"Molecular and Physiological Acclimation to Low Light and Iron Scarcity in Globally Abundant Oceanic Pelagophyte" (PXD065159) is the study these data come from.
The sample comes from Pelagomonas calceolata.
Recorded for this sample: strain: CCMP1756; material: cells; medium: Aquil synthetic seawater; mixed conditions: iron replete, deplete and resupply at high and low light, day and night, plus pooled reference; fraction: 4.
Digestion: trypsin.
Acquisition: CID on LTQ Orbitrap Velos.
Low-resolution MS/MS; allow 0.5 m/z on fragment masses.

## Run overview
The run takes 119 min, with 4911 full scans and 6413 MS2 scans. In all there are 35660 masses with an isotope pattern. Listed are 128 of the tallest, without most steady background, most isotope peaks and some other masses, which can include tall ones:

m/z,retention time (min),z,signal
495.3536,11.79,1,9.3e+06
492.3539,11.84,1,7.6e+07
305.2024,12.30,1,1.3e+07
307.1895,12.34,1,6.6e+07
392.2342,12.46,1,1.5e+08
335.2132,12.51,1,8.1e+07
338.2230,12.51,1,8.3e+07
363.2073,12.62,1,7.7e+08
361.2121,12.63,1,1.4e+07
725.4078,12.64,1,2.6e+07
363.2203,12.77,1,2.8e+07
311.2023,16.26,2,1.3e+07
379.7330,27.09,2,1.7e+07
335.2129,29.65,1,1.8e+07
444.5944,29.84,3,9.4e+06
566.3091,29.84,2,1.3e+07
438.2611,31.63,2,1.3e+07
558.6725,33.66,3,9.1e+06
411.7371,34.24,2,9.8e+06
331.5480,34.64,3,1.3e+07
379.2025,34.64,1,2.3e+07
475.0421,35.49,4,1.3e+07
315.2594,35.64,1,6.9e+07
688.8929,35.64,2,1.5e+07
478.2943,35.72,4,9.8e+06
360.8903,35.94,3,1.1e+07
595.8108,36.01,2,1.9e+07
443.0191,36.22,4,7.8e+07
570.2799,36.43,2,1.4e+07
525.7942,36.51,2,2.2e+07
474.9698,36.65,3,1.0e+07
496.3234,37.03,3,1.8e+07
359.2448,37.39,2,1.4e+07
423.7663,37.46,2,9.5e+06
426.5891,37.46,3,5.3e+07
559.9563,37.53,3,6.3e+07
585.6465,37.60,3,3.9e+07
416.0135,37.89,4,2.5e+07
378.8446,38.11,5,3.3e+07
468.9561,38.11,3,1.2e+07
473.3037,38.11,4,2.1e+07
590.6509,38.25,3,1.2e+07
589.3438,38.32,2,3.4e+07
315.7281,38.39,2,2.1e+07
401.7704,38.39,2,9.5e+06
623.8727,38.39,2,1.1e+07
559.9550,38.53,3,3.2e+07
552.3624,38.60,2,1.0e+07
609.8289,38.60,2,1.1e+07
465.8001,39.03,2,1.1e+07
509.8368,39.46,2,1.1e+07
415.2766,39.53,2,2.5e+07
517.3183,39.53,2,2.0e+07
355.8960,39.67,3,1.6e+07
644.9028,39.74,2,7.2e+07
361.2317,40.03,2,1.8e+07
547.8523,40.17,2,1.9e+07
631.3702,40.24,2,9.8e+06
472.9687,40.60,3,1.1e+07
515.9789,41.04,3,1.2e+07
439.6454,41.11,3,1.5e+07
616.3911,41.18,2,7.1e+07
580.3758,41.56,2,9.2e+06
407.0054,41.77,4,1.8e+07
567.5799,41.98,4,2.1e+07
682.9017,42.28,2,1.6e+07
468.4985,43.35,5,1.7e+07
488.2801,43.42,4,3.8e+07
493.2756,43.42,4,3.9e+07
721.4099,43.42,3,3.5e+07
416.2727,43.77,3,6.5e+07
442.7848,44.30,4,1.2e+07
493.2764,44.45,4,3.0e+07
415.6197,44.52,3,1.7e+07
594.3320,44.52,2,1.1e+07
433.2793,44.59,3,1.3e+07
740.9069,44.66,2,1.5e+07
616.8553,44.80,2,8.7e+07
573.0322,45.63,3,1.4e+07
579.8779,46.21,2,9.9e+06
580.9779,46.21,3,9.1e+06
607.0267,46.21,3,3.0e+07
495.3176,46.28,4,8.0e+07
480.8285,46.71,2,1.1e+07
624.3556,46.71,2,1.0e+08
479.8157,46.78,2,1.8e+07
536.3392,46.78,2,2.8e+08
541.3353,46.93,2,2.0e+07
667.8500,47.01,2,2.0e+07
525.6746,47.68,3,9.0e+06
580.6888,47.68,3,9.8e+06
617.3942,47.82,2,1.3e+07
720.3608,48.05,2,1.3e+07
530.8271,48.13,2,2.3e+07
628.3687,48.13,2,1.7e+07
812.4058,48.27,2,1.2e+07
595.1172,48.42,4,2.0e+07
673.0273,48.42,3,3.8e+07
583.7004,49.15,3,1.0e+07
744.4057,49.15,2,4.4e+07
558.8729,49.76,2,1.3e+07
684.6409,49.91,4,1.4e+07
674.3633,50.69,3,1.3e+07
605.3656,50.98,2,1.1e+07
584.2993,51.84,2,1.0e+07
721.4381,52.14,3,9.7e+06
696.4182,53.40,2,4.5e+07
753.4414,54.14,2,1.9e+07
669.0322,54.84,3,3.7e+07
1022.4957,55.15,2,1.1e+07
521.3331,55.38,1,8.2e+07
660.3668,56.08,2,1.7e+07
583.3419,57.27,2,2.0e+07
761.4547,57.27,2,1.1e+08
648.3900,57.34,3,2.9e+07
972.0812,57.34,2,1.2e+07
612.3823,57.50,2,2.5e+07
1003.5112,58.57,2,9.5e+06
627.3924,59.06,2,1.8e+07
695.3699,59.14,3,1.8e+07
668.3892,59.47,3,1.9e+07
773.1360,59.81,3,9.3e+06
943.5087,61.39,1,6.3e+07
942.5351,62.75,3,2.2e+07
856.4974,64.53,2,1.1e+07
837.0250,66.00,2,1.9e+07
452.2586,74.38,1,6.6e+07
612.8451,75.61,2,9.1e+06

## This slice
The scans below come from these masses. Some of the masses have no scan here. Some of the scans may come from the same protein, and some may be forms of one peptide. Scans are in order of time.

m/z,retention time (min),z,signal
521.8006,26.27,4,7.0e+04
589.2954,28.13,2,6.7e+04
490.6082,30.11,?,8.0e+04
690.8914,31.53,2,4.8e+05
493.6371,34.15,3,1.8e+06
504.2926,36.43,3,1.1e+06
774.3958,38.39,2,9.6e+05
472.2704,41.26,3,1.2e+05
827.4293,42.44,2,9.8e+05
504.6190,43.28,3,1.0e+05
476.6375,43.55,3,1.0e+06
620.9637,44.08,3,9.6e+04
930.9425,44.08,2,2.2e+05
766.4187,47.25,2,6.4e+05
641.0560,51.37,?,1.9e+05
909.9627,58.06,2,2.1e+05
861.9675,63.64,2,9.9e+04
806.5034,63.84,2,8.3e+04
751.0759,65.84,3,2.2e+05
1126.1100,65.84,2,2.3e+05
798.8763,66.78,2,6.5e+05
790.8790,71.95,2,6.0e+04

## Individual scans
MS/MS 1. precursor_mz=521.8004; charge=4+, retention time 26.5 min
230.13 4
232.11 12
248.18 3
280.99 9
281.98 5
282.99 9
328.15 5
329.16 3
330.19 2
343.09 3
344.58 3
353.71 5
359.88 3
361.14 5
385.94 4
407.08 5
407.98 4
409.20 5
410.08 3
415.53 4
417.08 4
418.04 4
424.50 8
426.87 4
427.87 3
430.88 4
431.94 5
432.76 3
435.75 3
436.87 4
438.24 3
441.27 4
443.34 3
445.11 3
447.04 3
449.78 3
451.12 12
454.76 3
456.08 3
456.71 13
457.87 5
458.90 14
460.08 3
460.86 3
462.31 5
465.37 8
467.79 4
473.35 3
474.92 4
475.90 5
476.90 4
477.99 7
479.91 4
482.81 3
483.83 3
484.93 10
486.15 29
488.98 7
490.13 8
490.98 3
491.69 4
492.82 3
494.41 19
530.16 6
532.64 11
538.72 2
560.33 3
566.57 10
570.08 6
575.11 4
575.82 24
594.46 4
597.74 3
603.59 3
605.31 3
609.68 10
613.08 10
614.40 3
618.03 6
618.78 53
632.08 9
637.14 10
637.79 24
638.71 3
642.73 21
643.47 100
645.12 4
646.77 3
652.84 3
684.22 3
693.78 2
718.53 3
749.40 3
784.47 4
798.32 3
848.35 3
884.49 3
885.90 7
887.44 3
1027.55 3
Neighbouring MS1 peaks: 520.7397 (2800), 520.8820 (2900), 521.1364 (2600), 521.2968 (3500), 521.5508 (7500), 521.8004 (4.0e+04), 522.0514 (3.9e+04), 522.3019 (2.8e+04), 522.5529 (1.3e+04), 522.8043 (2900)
Fragment assignments:
m/z 232.11: y2
m/z 361.14: y3
m/z 490.13: y4
m/z 490.98: y4 isotope
m/z 532.64: b9+++
m/z 618.78: b11+++
m/z 637.79: b12+++
First choice: (+229.16)-K(+229.16)GGK(+229.16)PPNNNEEGR
Probability correct: 0.65
Not ruled out: -

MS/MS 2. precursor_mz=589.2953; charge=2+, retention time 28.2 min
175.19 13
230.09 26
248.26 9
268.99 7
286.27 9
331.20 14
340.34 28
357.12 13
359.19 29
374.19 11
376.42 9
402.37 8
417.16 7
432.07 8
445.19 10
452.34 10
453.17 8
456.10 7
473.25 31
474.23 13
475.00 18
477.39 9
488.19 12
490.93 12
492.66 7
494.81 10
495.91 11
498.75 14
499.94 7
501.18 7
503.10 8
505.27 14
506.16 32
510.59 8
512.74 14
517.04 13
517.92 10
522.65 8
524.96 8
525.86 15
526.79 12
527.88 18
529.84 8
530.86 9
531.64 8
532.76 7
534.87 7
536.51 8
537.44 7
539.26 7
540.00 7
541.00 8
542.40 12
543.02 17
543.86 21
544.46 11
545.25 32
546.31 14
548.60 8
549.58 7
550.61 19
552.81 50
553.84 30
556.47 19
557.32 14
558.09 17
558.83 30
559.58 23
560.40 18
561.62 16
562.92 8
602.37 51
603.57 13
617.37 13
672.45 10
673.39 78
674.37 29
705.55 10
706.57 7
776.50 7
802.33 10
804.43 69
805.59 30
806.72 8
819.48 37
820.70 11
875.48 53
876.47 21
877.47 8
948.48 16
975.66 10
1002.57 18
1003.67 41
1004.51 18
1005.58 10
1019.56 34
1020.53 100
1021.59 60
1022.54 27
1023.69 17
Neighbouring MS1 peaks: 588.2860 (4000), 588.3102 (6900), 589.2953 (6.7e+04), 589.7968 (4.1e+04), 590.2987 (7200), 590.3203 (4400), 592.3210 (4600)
Fragment assignments:
m/z 175.19: y1
m/z 331.20: a1
m/z 359.19: b1
m/z 374.19: y3
m/z 473.25: b2
m/z 474.23: b2 isotope
m/z 505.27: y4
m/z 602.37: b3
m/z 603.57: b3 isotope
m/z 673.39: b4
m/z 674.37: b4 isotope
m/z 776.50: a5
m/z 804.43: b5
m/z 805.59: b5 isotope
m/z 819.48: y7
m/z 875.48: b6
m/z 876.47: b6 isotope
m/z 1003.67: b7
m/z 1004.51: b7 isotope
First choice: (+229.16)-ENEAMAQR
Probability correct: 0.99
Not ruled out: -

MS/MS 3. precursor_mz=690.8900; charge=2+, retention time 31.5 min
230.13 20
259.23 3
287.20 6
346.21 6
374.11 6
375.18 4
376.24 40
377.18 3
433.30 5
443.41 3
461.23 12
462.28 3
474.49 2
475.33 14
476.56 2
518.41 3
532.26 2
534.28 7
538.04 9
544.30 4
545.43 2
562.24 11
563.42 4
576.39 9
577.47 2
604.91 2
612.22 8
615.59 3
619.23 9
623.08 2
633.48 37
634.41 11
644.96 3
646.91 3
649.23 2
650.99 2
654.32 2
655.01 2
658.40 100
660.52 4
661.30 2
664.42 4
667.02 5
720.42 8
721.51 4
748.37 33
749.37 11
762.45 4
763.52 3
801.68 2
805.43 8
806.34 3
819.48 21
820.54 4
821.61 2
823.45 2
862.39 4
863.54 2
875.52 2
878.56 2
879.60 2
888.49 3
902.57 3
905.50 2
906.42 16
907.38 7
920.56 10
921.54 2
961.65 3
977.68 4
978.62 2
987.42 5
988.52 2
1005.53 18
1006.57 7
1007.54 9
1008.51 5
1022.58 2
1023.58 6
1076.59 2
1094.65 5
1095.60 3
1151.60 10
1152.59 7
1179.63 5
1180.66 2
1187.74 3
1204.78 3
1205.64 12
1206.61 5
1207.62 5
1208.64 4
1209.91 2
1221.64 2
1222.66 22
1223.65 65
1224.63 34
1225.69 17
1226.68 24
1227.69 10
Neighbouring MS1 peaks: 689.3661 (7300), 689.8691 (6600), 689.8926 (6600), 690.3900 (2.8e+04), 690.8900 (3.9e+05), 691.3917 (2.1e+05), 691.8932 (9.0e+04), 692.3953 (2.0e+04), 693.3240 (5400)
Fragment assignments:
m/z 259.23: a1
m/z 287.20: b1
m/z 346.21: a2
m/z 376.24: y1
m/z 377.18: y1 isotope
m/z 433.30: a3
m/z 461.23: b3
m/z 462.28: b3 isotope
m/z 475.33: y2
m/z 534.28: a4
m/z 544.30: b4-H2O
m/z 562.24: b4
m/z 563.42: b4 isotope
m/z 576.39: y3
m/z 577.47: y3 isotope
m/z 619.23: b5
m/z 633.48: y4
m/z 634.41: y4 isotope
m/z 748.37: b6
m/z 749.37: b6 isotope
m/z 762.45: y5
m/z 805.43: b7
m/z 806.34: b7 isotope
m/z 819.48: y6
m/z 820.54: y6 isotope
m/z 888.49: b8-H2O
m/z 902.57: y7-H2O
m/z 906.42: b8
m/z 907.38: b8 isotope
m/z 920.56: y7
m/z 921.54: y7 isotope
m/z 987.42: b9-H2O
m/z 1005.53: b9
m/z 1006.57: b9 isotope
m/z 1007.54: y8
m/z 1008.51: y8 isotope
m/z 1076.59: y9-H2O
m/z 1094.65: y9
m/z 1095.60: y9 isotope
First choice: (+229.16)-GSSTGEGTVK(+229.16)
Probability correct: 0.99
Not ruled out: -

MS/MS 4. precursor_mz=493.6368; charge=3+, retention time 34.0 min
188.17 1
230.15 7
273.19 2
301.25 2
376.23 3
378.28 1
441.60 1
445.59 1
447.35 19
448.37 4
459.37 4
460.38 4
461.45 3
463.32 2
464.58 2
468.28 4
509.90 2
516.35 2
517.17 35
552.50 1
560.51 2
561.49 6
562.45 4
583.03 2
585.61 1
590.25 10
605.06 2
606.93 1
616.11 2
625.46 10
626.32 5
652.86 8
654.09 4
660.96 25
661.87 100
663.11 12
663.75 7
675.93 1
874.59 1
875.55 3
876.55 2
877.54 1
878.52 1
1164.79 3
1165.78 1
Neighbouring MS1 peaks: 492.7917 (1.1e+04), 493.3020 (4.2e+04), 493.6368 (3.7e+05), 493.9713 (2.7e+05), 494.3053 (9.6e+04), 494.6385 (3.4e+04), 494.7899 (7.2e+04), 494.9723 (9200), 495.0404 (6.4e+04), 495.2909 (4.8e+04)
Fragment assignments:
m/z 376.23: y1
m/z 447.35: y2
m/z 448.37: y2 isotope
m/z 459.37: b4++
m/z 460.38: y4++
m/z 517.17: b5++
m/z 590.25: y6++
First choice: (+229.16)-AC(+57.02)VK(+229.16)DAK(+229.16)
Probability correct: 0.99
Not ruled out: -

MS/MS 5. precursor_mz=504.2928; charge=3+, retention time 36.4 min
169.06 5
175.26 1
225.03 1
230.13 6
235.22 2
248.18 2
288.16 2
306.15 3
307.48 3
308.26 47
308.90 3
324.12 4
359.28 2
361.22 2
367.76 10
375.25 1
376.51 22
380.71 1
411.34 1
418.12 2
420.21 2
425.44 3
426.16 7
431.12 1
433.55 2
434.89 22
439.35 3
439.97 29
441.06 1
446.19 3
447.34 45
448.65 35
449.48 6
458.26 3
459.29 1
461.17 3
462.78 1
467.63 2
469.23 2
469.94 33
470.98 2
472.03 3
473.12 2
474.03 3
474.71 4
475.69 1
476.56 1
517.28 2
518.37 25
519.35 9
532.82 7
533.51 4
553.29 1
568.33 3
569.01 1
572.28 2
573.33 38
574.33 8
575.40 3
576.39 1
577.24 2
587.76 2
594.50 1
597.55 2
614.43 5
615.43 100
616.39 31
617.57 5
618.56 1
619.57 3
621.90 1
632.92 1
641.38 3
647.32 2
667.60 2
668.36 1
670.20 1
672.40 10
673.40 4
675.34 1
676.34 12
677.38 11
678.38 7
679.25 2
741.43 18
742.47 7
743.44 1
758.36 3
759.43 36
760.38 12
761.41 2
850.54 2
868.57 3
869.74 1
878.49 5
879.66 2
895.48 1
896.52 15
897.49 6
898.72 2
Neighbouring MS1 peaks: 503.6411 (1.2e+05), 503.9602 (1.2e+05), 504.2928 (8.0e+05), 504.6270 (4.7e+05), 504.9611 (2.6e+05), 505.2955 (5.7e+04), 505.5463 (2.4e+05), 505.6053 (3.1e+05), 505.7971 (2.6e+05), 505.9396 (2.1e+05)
Fragment assignments:
m/z 308.26: y4++
m/z 376.51: y5++ or y1
m/z 439.97: b6-H2O++
m/z 447.34: y2
m/z 448.65: b6++
m/z 458.26: b2
m/z 459.29: b2 isotope
m/z 469.94: y7++
m/z 518.37: y3
m/z 519.35: y3 isotope
m/z 532.82: b8++
m/z 573.33: b3
m/z 574.33: b3 isotope
m/z 615.43: y4
m/z 616.39: y4 isotope
m/z 672.40: b4
m/z 673.40: b4 isotope
m/z 741.43: b5-H2O
m/z 742.47: b5-H2O isotope
m/z 759.43: b5
m/z 760.38: b5 isotope
m/z 878.49: b6-H2O
m/z 879.66: b6-H2O isotope
m/z 896.52: b6
m/z 897.49: b6 isotope
First choice: (+229.16)-EVDVSHPAAK(+229.16)
Probability correct: 0.99
Not ruled out: -

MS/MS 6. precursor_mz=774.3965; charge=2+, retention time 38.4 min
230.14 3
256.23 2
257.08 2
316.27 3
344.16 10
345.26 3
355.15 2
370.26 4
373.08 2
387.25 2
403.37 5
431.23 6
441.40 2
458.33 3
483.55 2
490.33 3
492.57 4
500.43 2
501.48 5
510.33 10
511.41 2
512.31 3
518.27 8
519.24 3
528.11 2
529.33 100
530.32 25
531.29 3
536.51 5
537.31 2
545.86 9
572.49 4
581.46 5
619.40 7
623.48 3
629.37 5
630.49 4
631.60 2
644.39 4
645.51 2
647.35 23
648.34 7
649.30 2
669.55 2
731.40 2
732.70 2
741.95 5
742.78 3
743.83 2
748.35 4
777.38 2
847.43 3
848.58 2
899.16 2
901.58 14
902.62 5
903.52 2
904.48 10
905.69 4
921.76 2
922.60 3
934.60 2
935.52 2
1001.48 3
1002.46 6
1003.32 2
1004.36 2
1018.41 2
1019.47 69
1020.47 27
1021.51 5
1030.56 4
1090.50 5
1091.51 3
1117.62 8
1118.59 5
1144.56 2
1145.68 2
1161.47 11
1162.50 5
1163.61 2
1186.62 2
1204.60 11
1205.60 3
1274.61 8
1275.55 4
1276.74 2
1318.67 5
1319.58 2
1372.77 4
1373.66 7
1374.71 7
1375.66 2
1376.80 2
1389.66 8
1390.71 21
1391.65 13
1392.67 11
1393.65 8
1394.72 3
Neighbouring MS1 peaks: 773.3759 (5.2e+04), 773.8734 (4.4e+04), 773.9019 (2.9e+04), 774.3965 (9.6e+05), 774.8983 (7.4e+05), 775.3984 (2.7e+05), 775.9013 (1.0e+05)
Fragment assignments:
m/z 256.23: y2-H2O
m/z 316.27: a1
m/z 344.16: b1
m/z 370.26: y3-NH3
m/z 387.25: y3
m/z 431.23: b2
m/z 458.33: y4
m/z 490.33: a3
m/z 512.31: y5-NH3
m/z 518.27: b3
m/z 519.24: b3 isotope
m/z 529.33: y5
m/z 530.32: y5 isotope
m/z 619.40: a4
m/z 629.37: b4-H2O
m/z 644.39: y6
m/z 647.35: b4
m/z 648.34: b4 isotope
m/z 748.35: a5
m/z 901.58: y8
m/z 902.62: y8 isotope
m/z 904.48: b6
m/z 1001.48: b7-H2O
m/z 1002.46: b7-NH3
m/z 1003.32: b7-NH3 isotope
m/z 1019.47: b7
m/z 1020.47: b7 isotope
m/z 1030.56: y9
m/z 1090.50: b8
m/z 1091.51: b8 isotope
m/z 1117.62: y10
m/z 1118.59: y10 isotope
m/z 1144.56: b9-NH3
m/z 1145.68: b9-NH3 isotope
m/z 1161.47: b9
m/z 1162.50: b9 isotope
m/z 1186.62: y11-H2O
m/z 1204.60: y11
m/z 1205.60: y11 isotope
m/z 1274.61: b10
m/z 1275.55: b10 isotope
m/z 1373.66: b11
m/z 1374.71: b11 isotope
First choice: (+229.16)-NSSEEQDAALVR
Probability correct: 0.99
Not ruled out: -

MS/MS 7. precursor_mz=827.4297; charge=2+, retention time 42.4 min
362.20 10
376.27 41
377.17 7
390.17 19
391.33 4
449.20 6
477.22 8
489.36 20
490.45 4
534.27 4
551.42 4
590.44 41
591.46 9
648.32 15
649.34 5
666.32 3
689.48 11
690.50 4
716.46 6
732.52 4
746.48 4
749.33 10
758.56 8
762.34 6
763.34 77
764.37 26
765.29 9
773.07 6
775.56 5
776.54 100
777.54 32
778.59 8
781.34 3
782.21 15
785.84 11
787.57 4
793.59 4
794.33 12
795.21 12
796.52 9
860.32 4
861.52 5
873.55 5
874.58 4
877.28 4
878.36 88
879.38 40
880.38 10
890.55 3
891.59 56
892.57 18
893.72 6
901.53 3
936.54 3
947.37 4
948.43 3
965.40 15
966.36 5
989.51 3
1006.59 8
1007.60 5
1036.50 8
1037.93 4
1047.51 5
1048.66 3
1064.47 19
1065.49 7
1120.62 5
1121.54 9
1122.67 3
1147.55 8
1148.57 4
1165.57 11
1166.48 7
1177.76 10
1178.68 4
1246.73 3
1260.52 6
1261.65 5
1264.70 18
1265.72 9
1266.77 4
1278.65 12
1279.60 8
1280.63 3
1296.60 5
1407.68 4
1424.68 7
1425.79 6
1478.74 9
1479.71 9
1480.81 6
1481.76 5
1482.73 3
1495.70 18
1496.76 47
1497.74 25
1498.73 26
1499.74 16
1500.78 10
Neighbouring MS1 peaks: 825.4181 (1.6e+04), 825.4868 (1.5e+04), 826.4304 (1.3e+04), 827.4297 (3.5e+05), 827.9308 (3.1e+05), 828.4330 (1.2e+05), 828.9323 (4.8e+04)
Fragment assignments:
m/z 362.20: a1
m/z 376.27: y1
m/z 377.17: y1 isotope
m/z 390.17: b1
m/z 391.33: b1 isotope
m/z 449.20: a2
m/z 477.22: b2
m/z 489.36: y2
m/z 490.45: y2 isotope
m/z 534.27: b3
m/z 590.44: y3
m/z 591.46: y3 isotope
m/z 648.32: b4
m/z 649.34: b4 isotope
m/z 689.48: y4
m/z 690.50: y4 isotope
m/z 758.56: y5-H2O
m/z 763.34: b5
m/z 764.37: b5 isotope
m/z 776.54: y5
m/z 777.54: y5 isotope
m/z 860.32: b6-H2O
m/z 873.55: y6-H2O
m/z 878.36: b6
m/z 879.38: b6 isotope
m/z 891.59: y6
m/z 892.57: y6 isotope
m/z 947.37: b7-H2O
m/z 965.40: b7
m/z 966.36: b7 isotope
m/z 989.51: y7-NH3
m/z 1006.59: y7
m/z 1007.60: y7 isotope
m/z 1036.50: a8
m/z 1047.51: b8-NH3
m/z 1048.66: b8-NH3 isotope
m/z 1064.47: b8
m/z 1065.49: b8 isotope
m/z 1120.62: y8
m/z 1147.55: b9-H2O
m/z 1165.57: b9
m/z 1166.48: b9 isotope
m/z 1177.76: y9
m/z 1178.68: y9 isotope
m/z 1246.73: y10-H2O
m/z 1260.52: b10-H2O
m/z 1264.70: y10
m/z 1265.72: y10 isotope
m/z 1278.65: b10
m/z 1279.60: b10 isotope
First choice: (+229.16)-C(+57.02)SGNDDSVTLK(+229.16)
Probability correct: 0.99
Not ruled out: -

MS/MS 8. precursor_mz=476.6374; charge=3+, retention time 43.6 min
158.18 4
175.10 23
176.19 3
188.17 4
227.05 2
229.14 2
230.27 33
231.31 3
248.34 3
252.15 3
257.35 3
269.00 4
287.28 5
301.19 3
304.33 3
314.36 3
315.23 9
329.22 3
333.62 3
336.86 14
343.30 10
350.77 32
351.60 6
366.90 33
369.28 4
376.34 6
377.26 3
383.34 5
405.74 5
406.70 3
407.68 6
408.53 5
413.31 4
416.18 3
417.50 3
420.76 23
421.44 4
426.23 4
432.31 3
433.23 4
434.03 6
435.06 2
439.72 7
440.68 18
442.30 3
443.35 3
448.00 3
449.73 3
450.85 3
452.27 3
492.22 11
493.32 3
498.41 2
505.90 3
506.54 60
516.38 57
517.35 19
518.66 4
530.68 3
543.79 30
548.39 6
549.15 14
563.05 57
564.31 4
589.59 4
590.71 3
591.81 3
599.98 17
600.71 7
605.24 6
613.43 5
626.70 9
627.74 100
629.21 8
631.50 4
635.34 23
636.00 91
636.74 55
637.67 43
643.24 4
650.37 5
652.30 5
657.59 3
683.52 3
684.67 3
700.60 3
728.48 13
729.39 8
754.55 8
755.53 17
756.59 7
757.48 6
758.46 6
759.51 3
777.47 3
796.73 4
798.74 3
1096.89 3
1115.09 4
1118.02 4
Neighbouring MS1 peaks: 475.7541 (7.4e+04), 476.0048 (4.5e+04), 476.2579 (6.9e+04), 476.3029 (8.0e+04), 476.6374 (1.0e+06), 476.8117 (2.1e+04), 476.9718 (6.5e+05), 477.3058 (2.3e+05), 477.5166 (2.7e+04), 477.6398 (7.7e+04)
Fragment assignments:
m/z 175.10: y1
m/z 304.33: y2
m/z 315.23: a1
m/z 343.30: b1
m/z 350.77: b2++
m/z 506.54: b5++
m/z 516.38: y4
m/z 517.35: y4 isotope
m/z 543.79: y7++
m/z 563.05: b6++
m/z 627.74: b7++
m/z 631.50: y5
m/z 700.60: b2
m/z 728.48: y6
First choice: (+229.16)-LK(+229.16)PDVIER
Probability correct: 0.95
Not ruled out: -

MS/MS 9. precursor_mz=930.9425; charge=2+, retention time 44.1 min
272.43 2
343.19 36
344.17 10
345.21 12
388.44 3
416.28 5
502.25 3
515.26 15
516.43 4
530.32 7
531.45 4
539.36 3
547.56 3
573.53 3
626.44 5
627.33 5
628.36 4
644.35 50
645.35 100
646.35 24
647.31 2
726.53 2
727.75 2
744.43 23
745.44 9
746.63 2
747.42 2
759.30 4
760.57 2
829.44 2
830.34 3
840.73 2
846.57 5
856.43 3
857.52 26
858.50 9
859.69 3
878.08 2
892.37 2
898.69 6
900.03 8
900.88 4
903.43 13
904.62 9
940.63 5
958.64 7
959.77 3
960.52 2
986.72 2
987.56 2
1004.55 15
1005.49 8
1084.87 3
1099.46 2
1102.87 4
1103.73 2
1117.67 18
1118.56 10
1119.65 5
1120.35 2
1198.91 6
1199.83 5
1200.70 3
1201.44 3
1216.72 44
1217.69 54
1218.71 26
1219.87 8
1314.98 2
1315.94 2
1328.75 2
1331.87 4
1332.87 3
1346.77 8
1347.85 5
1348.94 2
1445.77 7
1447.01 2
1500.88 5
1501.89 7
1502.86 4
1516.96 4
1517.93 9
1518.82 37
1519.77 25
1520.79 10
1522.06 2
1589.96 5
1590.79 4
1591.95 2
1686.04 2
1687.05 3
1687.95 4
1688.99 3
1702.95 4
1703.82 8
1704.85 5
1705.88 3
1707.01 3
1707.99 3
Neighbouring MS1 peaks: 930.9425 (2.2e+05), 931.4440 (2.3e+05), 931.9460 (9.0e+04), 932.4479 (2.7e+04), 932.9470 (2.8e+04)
Fragment assignments:
m/z 343.19: y3
m/z 345.21: b1
m/z 388.44: a2
m/z 416.28: b2
m/z 502.25: a3
m/z 515.26: y5
m/z 516.43: y5 isotope
m/z 530.32: b3
m/z 626.44: y6-H2O
m/z 644.35: y6
m/z 645.35: b4
m/z 646.35: b4 isotope
m/z 726.53: b5-H2O
m/z 744.43: b5
m/z 745.44: b5 isotope
m/z 759.30: y7
m/z 857.52: b6
m/z 858.50: b6 isotope
m/z 903.43: y9
m/z 904.62: y9 isotope
m/z 940.63: b7-H2O
m/z 958.64: b7
m/z 959.77: b7 isotope
m/z 1004.55: y10
m/z 1005.49: y10 isotope
m/z 1117.67: y11
m/z 1118.56: y11 isotope
m/z 1216.72: y12
m/z 1217.69: b10
m/z 1218.71: b10 isotope
m/z 1328.75: b11-H2O
m/z 1346.77: b11
m/z 1347.85: b11 isotope
m/z 1445.77: y14
m/z 1518.82: b13
m/z 1519.77: b13 isotope
First choice: (+229.16)-DANDVLTGSDEGDAPR
Probability correct: 0.99
Not ruled out: -

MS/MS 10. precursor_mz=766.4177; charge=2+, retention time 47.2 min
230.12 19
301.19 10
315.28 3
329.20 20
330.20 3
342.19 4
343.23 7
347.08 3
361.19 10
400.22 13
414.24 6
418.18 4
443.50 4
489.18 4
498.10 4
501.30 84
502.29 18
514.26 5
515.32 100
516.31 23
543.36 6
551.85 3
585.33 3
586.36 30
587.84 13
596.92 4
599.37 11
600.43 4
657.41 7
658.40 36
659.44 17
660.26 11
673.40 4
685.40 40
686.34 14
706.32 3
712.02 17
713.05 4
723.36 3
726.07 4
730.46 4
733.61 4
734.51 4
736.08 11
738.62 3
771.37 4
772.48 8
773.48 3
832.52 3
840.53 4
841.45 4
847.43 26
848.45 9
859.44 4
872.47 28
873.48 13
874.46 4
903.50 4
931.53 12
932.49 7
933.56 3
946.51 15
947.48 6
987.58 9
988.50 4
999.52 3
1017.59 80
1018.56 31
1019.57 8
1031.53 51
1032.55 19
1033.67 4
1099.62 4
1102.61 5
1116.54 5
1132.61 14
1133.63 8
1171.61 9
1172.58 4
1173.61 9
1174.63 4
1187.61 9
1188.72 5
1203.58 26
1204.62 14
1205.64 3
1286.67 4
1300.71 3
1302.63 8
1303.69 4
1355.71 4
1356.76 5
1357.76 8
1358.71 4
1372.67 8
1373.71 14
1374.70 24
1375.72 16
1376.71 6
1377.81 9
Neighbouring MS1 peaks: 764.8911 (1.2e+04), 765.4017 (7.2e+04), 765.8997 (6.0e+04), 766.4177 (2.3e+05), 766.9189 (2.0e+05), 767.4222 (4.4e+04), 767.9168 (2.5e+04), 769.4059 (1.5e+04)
Fragment assignments:
m/z 301.19: a1
m/z 329.20: b1
m/z 342.19: y3-NH3
m/z 400.22: b2
m/z 501.30: y5
m/z 502.29: y5 isotope
m/z 515.32: b3
m/z 516.31: b3 isotope
m/z 586.36: b4
m/z 599.37: y6-NH3
m/z 600.43: y6-NH3 isotope
m/z 657.41: a5
m/z 673.40: y7
m/z 685.40: b5
m/z 686.34: b5 isotope
m/z 772.48: b6
m/z 773.48: b6 isotope
m/z 847.43: y9
m/z 848.45: y9 isotope
m/z 859.44: b7
m/z 946.51: y10
m/z 947.48: y10 isotope
m/z 999.52: y11-H2O
m/z 1017.59: y11
m/z 1018.56: y11 isotope
m/z 1031.53: b9
m/z 1032.55: b9 isotope
m/z 1102.61: b10
m/z 1132.61: y12
m/z 1133.63: y12 isotope
m/z 1173.61: b11
m/z 1174.63: b11 isotope
m/z 1203.58: y13
m/z 1204.62: y13 isotope
m/z 1286.67: b12
m/z 1357.76: b13
m/z 1358.71: b13 isotope
First choice: (+229.16)-VADAVSSGDAALAR
Probability correct: 0.99
Not ruled out: -

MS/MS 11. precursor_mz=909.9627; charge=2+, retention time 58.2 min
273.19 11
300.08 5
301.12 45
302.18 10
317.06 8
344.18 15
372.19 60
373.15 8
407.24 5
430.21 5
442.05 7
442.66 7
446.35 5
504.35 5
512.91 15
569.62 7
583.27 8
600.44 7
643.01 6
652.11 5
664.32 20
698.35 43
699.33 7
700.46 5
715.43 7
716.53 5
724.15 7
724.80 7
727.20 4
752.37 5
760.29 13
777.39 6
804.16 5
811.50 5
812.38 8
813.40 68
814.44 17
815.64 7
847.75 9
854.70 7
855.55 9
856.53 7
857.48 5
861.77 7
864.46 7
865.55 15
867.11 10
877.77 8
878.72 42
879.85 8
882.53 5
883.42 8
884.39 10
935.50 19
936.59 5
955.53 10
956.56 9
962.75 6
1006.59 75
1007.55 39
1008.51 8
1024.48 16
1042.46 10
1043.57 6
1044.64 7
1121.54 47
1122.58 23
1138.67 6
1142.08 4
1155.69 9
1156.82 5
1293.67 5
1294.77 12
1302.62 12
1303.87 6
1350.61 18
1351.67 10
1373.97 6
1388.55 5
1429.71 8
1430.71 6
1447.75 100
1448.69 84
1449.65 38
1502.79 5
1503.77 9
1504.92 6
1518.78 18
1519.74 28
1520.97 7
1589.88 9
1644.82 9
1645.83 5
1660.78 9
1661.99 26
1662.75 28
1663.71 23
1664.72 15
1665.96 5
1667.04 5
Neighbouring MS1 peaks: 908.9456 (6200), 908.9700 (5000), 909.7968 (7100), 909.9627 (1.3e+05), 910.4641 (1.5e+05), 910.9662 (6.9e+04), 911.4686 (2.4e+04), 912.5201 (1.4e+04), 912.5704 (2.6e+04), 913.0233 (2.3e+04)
Fragment assignments:
m/z 273.19: a1
m/z 300.08: y3-NH3
m/z 301.12: b1
m/z 317.06: y3
m/z 344.18: a2
m/z 372.19: b2
m/z 373.15: b2 isotope
m/z 446.35: y4
m/z 583.27: b5
m/z 664.32: y6
m/z 698.35: b6
m/z 699.33: b6 isotope
m/z 760.29: y7-NH3 or y16++
m/z 777.39: y7
m/z 813.40: b7
m/z 814.44: b7 isotope
m/z 864.46: y8
m/z 884.39: b8
m/z 935.50: y9
m/z 936.59: y9 isotope
m/z 955.53: b9
m/z 1006.59: y10
m/z 1007.55: y10 isotope
m/z 1024.48: b10-H2O
m/z 1042.46: b10
m/z 1043.57: b10 isotope
m/z 1121.54: y11
m/z 1122.58: y11 isotope
m/z 1155.69: b11
m/z 1156.82: b11 isotope
m/z 1293.67: y13
m/z 1302.62: b12
m/z 1350.61: y14
m/z 1351.67: y14 isotope
m/z 1429.71: y15-H2O
m/z 1447.75: y15
m/z 1448.69: y15 isotope
m/z 1502.79: b14
m/z 1518.78: y16
m/z 1644.82: b16
m/z 1645.83: b16 isotope
First choice: (+229.16)-AAPGGDDAASLFAEAAR
Probability correct: 0.99
Not ruled out: -

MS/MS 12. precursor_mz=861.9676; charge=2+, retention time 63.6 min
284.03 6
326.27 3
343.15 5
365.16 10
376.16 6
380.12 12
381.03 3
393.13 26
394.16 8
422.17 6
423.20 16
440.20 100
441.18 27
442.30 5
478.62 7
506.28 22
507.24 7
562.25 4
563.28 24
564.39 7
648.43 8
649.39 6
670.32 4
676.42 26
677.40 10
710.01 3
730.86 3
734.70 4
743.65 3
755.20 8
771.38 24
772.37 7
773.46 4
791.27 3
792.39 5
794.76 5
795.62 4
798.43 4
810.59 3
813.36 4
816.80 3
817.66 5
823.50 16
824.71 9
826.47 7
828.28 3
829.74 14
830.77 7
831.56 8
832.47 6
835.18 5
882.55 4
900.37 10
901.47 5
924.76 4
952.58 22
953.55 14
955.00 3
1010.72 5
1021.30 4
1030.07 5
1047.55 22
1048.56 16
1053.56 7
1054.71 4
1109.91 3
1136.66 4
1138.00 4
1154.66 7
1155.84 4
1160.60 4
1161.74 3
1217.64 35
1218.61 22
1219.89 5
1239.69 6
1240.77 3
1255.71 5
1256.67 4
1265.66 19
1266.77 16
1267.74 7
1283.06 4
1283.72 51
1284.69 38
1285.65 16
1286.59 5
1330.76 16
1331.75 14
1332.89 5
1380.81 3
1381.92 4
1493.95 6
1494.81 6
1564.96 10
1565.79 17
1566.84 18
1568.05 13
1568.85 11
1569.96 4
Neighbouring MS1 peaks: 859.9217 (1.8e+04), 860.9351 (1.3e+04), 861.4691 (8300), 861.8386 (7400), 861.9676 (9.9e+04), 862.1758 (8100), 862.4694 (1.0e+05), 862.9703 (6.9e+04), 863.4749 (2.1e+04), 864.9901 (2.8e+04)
Fragment assignments:
m/z 326.27: y3-NH3
m/z 343.15: y3
m/z 365.16: a1
m/z 393.13: b1
m/z 394.16: b1 isotope
m/z 422.17: y4-H2O
m/z 423.20: y4-NH3
m/z 440.20: y4
m/z 441.18: y4 isotope
m/z 506.28: b2
m/z 507.24: b2 isotope
m/z 563.28: b3
m/z 564.39: b3 isotope
m/z 648.43: a4
m/z 670.32: y6
m/z 676.42: b4
m/z 677.40: b4 isotope
m/z 771.38: y7
m/z 772.37: y7 isotope
m/z 823.50: b5
m/z 900.37: y8
m/z 901.47: y8 isotope
m/z 952.58: b6
m/z 953.55: b6 isotope
m/z 1047.55: y9
m/z 1048.56: y9 isotope
m/z 1053.56: b7
m/z 1054.71: b7 isotope
m/z 1136.66: b8-H2O
m/z 1154.66: b8
m/z 1155.84: b8 isotope
m/z 1160.60: y10
m/z 1217.64: y11
m/z 1218.61: y11 isotope
m/z 1255.71: a9
m/z 1265.66: b9-H2O
m/z 1266.77: b9-H2O isotope
m/z 1283.72: b9
m/z 1284.69: b9 isotope
m/z 1330.76: y12
m/z 1331.75: y12 isotope
m/z 1380.81: b10
m/z 1381.92: b10 isotope
First choice: (+229.16)-YLGLFETTEPPAR
Probability correct: 0.99
Not ruled out: -

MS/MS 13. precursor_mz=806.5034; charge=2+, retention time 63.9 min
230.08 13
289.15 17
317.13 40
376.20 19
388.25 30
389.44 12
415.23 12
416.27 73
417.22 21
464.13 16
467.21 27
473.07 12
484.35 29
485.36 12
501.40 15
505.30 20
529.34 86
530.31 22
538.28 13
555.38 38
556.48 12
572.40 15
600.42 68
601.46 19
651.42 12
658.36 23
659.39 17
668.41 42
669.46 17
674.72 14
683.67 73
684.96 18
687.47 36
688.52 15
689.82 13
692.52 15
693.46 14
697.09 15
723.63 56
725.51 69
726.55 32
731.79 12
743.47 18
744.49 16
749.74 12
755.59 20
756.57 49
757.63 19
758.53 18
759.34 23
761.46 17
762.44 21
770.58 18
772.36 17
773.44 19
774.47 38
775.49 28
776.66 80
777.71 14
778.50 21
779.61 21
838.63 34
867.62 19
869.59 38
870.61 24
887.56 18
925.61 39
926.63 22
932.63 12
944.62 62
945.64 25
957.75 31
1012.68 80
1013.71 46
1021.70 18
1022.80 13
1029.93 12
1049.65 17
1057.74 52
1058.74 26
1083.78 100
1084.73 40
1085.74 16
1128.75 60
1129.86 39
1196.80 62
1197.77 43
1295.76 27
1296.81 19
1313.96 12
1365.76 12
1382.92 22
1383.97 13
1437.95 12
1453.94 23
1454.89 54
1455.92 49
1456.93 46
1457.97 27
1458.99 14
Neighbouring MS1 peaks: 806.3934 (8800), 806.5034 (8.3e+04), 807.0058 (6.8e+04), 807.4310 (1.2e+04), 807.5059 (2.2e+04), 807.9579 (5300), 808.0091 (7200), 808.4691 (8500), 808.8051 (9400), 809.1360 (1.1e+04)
Fragment assignments:
m/z 289.15: a1
m/z 317.13: b1
m/z 388.25: a2
m/z 416.27: b2
m/z 417.22: b2 isotope
m/z 484.35: y4
m/z 485.36: y4 isotope
m/z 501.40: a3
m/z 529.34: b3
m/z 530.31: b3 isotope
m/z 555.38: y5
m/z 556.48: y5 isotope
m/z 572.40: a4
m/z 600.42: b4
m/z 601.46: b4 isotope
m/z 651.42: y6-NH3
m/z 668.41: y6
m/z 687.47: b5
m/z 688.52: b5 isotope
m/z 725.51: y7
m/z 726.55: y7 isotope
m/z 756.57: b6-H2O
m/z 757.63: b6-H2O isotope
m/z 774.47: b6
m/z 838.63: y8
m/z 869.59: b7-H2O
m/z 870.61: b7-H2O isotope
m/z 887.56: b7
m/z 925.61: y9
m/z 944.62: b8
m/z 945.64: b8 isotope
m/z 1012.68: y10
m/z 1013.71: y10 isotope
m/z 1057.74: b9
m/z 1058.74: b9 isotope
m/z 1083.78: y11
m/z 1084.73: y11 isotope
m/z 1128.75: b10
m/z 1129.86: b10 isotope
m/z 1196.80: y12
m/z 1197.77: y12 isotope
m/z 1295.76: y13
m/z 1296.81: y13 isotope
m/z 1437.95: b13
First choice: (+229.16)-SVLASSIGIAPLVR
Probability correct: 0.99
Not ruled out: -

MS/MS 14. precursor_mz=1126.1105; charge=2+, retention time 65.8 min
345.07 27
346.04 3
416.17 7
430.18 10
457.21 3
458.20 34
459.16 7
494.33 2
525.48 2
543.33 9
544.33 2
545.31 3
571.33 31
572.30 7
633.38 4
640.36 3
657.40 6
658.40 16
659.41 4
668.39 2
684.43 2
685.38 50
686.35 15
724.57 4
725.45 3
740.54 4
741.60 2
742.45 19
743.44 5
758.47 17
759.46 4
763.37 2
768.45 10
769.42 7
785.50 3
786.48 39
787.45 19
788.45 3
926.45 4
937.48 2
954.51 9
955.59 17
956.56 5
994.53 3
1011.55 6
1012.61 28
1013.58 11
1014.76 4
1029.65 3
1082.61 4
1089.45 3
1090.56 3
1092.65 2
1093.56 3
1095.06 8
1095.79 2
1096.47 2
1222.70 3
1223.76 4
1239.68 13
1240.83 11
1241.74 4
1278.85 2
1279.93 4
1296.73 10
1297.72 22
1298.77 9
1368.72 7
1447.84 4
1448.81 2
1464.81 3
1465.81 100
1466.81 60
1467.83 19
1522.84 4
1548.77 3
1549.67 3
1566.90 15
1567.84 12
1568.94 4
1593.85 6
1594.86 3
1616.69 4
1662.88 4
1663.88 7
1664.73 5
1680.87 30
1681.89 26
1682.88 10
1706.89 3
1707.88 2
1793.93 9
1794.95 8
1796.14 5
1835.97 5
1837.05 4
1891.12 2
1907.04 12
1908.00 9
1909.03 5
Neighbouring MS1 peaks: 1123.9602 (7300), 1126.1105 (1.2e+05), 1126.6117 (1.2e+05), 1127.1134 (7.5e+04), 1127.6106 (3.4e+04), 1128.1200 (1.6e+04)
Fragment assignments:
m/z 345.07: b1 or y3
m/z 416.17: y4
m/z 430.18: a2
m/z 458.20: b2
m/z 459.16: b2 isotope
m/z 543.33: a3
m/z 545.31: y5
m/z 571.33: b3
m/z 572.30: b3 isotope
m/z 657.40: a4
m/z 658.40: y6
m/z 659.41: y6 isotope
m/z 668.39: b4-NH3
m/z 685.38: b4
m/z 686.35: b4 isotope
m/z 758.47: a5
m/z 768.45: b5-H2O
m/z 786.48: b5
m/z 787.45: y7
m/z 788.45: y7 isotope
m/z 954.51: b7
m/z 955.59: y9
m/z 956.56: y9 isotope
m/z 1011.55: b8
m/z 1012.61: y10
m/z 1013.58: y10 isotope
m/z 1239.68: b10
m/z 1240.83: b10 isotope
m/z 1278.85: b11-H2O
m/z 1296.73: b11
m/z 1297.72: y13
m/z 1298.77: y13 isotope
m/z 1368.72: y14
m/z 1464.81: b13
m/z 1465.81: y15
m/z 1466.81: y15 isotope
m/z 1548.77: y16-H2O
m/z 1566.90: y16
m/z 1567.84: y16 isotope
m/z 1593.85: b14
m/z 1594.86: b14 isotope
m/z 1662.88: y17-H2O
m/z 1663.88: y17-NH3
m/z 1664.73: y17-NH3 isotope
m/z 1680.87: y17
m/z 1681.89: y17 isotope
m/z 1706.89: b15
m/z 1707.88: b15 isotope
m/z 1793.93: y18
m/z 1794.95: y18 isotope
m/z 1835.97: b16
m/z 1837.05: b16 isotope
m/z 1907.04: y19 or b17
First choice: (+229.16)-DLINTPAGDLGPAELEAVAR
Probability correct: 0.99
Not ruled out: -

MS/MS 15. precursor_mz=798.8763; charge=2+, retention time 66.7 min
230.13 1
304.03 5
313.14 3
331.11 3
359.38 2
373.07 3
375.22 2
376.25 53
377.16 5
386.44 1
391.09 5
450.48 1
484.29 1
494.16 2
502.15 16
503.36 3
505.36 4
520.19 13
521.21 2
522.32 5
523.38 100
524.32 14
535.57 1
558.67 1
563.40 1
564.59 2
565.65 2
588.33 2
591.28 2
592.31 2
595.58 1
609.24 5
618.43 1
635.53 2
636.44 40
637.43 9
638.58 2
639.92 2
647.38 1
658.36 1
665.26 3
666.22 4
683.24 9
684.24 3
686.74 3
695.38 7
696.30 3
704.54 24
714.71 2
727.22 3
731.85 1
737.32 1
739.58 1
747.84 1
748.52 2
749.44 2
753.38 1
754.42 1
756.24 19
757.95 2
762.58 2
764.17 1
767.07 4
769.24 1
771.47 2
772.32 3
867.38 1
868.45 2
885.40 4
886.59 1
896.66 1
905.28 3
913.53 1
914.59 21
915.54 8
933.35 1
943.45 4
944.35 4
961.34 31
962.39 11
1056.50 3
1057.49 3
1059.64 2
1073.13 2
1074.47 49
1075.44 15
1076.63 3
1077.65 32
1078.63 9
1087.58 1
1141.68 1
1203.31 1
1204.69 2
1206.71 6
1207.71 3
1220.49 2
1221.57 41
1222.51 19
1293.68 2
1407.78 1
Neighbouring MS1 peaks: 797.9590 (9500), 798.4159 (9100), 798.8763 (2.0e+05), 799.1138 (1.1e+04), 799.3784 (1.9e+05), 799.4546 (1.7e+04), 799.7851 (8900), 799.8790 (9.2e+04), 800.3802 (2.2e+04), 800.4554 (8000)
Fragment assignments:
m/z 304.03: b2
m/z 373.07: b3-H2O
m/z 376.25: y1
m/z 377.16: y1 isotope
m/z 391.09: b3
m/z 502.15: b4-H2O
m/z 505.36: y2-H2O
m/z 520.19: b4
m/z 521.21: b4 isotope
m/z 523.38: y2
m/z 524.32: y2 isotope
m/z 636.44: y3
m/z 637.43: y3 isotope
m/z 665.26: b5-H2O
m/z 666.22: b5-NH3
m/z 683.24: b5
m/z 684.24: b5 isotope
m/z 695.38: y9-H2O++
m/z 704.54: y9++
m/z 914.59: y5
m/z 915.54: y5 isotope
m/z 943.45: b7-H2O
m/z 944.35: b7-NH3
m/z 961.34: b7
m/z 962.39: b7 isotope
m/z 1056.50: b8-H2O
m/z 1057.49: b8-NH3
m/z 1059.64: y6-H2O
m/z 1074.47: b8
m/z 1075.44: b8 isotope
m/z 1077.65: y6
m/z 1078.63: y6 isotope
m/z 1206.71: y7
m/z 1207.71: y7 isotope
m/z 1221.57: b9
m/z 1222.51: b9 isotope
m/z 1293.68: y8
First choice: (+42.01)-M(+15.99)NSEYDYLFK(+229.16)
Probability correct: 0.99
Not ruled out: -

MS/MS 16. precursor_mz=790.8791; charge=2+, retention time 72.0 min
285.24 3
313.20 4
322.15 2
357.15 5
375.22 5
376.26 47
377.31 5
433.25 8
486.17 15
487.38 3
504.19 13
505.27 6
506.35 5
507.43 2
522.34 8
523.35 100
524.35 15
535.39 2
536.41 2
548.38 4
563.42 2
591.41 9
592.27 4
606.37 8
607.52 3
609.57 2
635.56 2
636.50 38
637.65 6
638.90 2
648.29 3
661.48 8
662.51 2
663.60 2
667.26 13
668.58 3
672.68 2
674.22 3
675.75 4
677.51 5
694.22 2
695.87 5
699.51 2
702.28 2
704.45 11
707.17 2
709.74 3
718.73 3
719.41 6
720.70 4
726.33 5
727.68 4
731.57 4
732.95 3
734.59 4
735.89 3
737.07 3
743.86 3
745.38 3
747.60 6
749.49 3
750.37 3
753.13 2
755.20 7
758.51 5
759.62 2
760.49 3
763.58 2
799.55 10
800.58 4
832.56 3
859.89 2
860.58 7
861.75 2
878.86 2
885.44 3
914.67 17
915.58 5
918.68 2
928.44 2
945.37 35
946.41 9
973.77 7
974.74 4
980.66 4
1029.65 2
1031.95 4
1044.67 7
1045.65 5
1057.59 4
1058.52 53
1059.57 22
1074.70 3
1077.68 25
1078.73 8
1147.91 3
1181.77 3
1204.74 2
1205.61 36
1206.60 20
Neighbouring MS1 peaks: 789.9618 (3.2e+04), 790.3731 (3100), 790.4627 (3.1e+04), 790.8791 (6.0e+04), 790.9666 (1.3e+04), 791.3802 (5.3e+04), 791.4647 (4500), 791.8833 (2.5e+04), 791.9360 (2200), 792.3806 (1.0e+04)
Relative to scan 15, this peptide measures about 15.99 Da lighter. The peaks in common include scan 15's y1, y2, y3, y5, y6 and y9++. Moved by the same mass: scan 15's b3 to 375.22, b4 to 504.19, b5 to 667.26, b7 to 945.37, b8 to 1058.52.
Fragment assignments:
m/z 357.15: b3-H2O
m/z 375.22: b3
m/z 376.26: y1
m/z 377.31: y1 isotope
m/z 486.17: b4-H2O
m/z 504.19: b4
m/z 505.27: b4 isotope
m/z 523.35: y2
m/z 524.35: y2 isotope
m/z 636.50: y3
m/z 637.65: y3 isotope
m/z 667.26: b5
m/z 704.45: y9++
m/z 799.55: y4
m/z 800.58: y4 isotope
m/z 914.67: y5
m/z 915.58: y5 isotope
m/z 928.44: b7-NH3
m/z 945.37: b7
m/z 946.41: b7 isotope
m/z 1058.52: b8
m/z 1077.68: y6
m/z 1078.73: y6 isotope
m/z 1205.61: b9
First choice: (+42.01)-MNSEYDYLFK(+229.16)
Probability correct: 0.99
Not ruled out: -

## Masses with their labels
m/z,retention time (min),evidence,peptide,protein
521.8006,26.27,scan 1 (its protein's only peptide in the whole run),(+229.16)-K(+229.16)GGK(+229.16)PPNNNEEGR (uncertain),"Uncharacterized protein (A0A8J2S5H2), if the peptide is right (rests on one peptide)"
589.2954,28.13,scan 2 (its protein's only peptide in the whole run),(+229.16)-ENEAMAQR,BZIP domain-containing protein (A0A8J2WYG9) (rests on one peptide)
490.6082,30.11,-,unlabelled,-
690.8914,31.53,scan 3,(+229.16)-GSSTGEGTVK(+229.16),T-complex protein 1 subunit gamma (A0A8J2X7E5)
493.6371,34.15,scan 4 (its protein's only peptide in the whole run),(+229.16)-AC(+57.02)VK(+229.16)DAK(+229.16),Uncharacterized protein (A0A8J2WRI8) (rests on one peptide)
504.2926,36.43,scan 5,(+229.16)-EVDVSHPAAK(+229.16),T-complex protein 1 subunit gamma (A0A8J2X7E5)
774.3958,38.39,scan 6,(+229.16)-NSSEEQDAALVR,J domain-containing protein (A0A8J2SHC6)
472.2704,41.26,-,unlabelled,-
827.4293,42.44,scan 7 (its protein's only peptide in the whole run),(+229.16)-C(+57.02)SGNDDSVTLK(+229.16),DNA sliding clamp PCNA (A0A8J2SZG7) (rests on one peptide)
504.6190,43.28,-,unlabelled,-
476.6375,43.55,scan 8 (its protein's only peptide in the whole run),(+229.16)-LK(+229.16)PDVIER,Serine aminopeptidase S33 domain-containing protein (A0A7S4E1S8) (rests on one peptide)
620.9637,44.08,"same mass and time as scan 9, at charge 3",(+229.16)-DANDVLTGSDEGDAPR,U1 small nuclear ribonucleoprotein 70 kDa (A0A8J2WMU0)
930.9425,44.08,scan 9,(+229.16)-DANDVLTGSDEGDAPR,U1 small nuclear ribonucleoprotein 70 kDa (A0A8J2WMU0)
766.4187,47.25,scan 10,(+229.16)-VADAVSSGDAALAR,J domain-containing protein (A0A8J2SHC6)
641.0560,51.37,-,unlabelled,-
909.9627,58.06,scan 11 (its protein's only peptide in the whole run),(+229.16)-AAPGGDDAASLFAEAAR,Aspartyl/asparaginy/proline hydroxylase domain-containing protein (A0A8J2WR42) (rests on one peptide)
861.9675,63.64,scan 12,(+229.16)-YLGLFETTEPPAR,U1 small nuclear ribonucleoprotein 70 kDa (A0A8J2WMU0)
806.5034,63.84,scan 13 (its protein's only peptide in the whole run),(+229.16)-SVLASSIGIAPLVR,Uncharacterized protein (A0A8J2SL16) (rests on one peptide)
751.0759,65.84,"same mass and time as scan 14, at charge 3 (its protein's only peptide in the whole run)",(+229.16)-DLINTPAGDLGPAELEAVAR,Cytosol aminopeptidase domain-containing protein (A0A7S3ZRK0) (rests on one peptide)
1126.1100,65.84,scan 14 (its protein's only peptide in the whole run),(+229.16)-DLINTPAGDLGPAELEAVAR,Cytosol aminopeptidase domain-containing protein (A0A7S3ZRK0) (rests on one peptide)
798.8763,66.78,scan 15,(+42.01)-M(+15.99)NSEYDYLFK(+229.16),Uncharacterized protein (A0A6U1KLQ8)
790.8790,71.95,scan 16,(+42.01)-MNSEYDYLFK(+229.16),Uncharacterized protein (A0A6U1KLQ8)

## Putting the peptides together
- Scans 3 and 5: 2 peptides of T-complex protein 1 subunit gamma (PECAL_6P14280, A0A8J2X7E5). These scans cover residues 63-72 and 182-191 of its 532 residues.
- Scans 6 and 10: 2 peptides of J domain-containing protein (PECAL_3P25750, A0A8J2SHC6). These scans cover residues 160-185 of its 559 residues.
- Scans 9 and 12: 2 peptides of U1 small nuclear ribonucleoprotein 70 kDa (PECAL_4P06540, A0A8J2WMU0). These scans cover residues 57-69 and 156-171 of its 274 residues.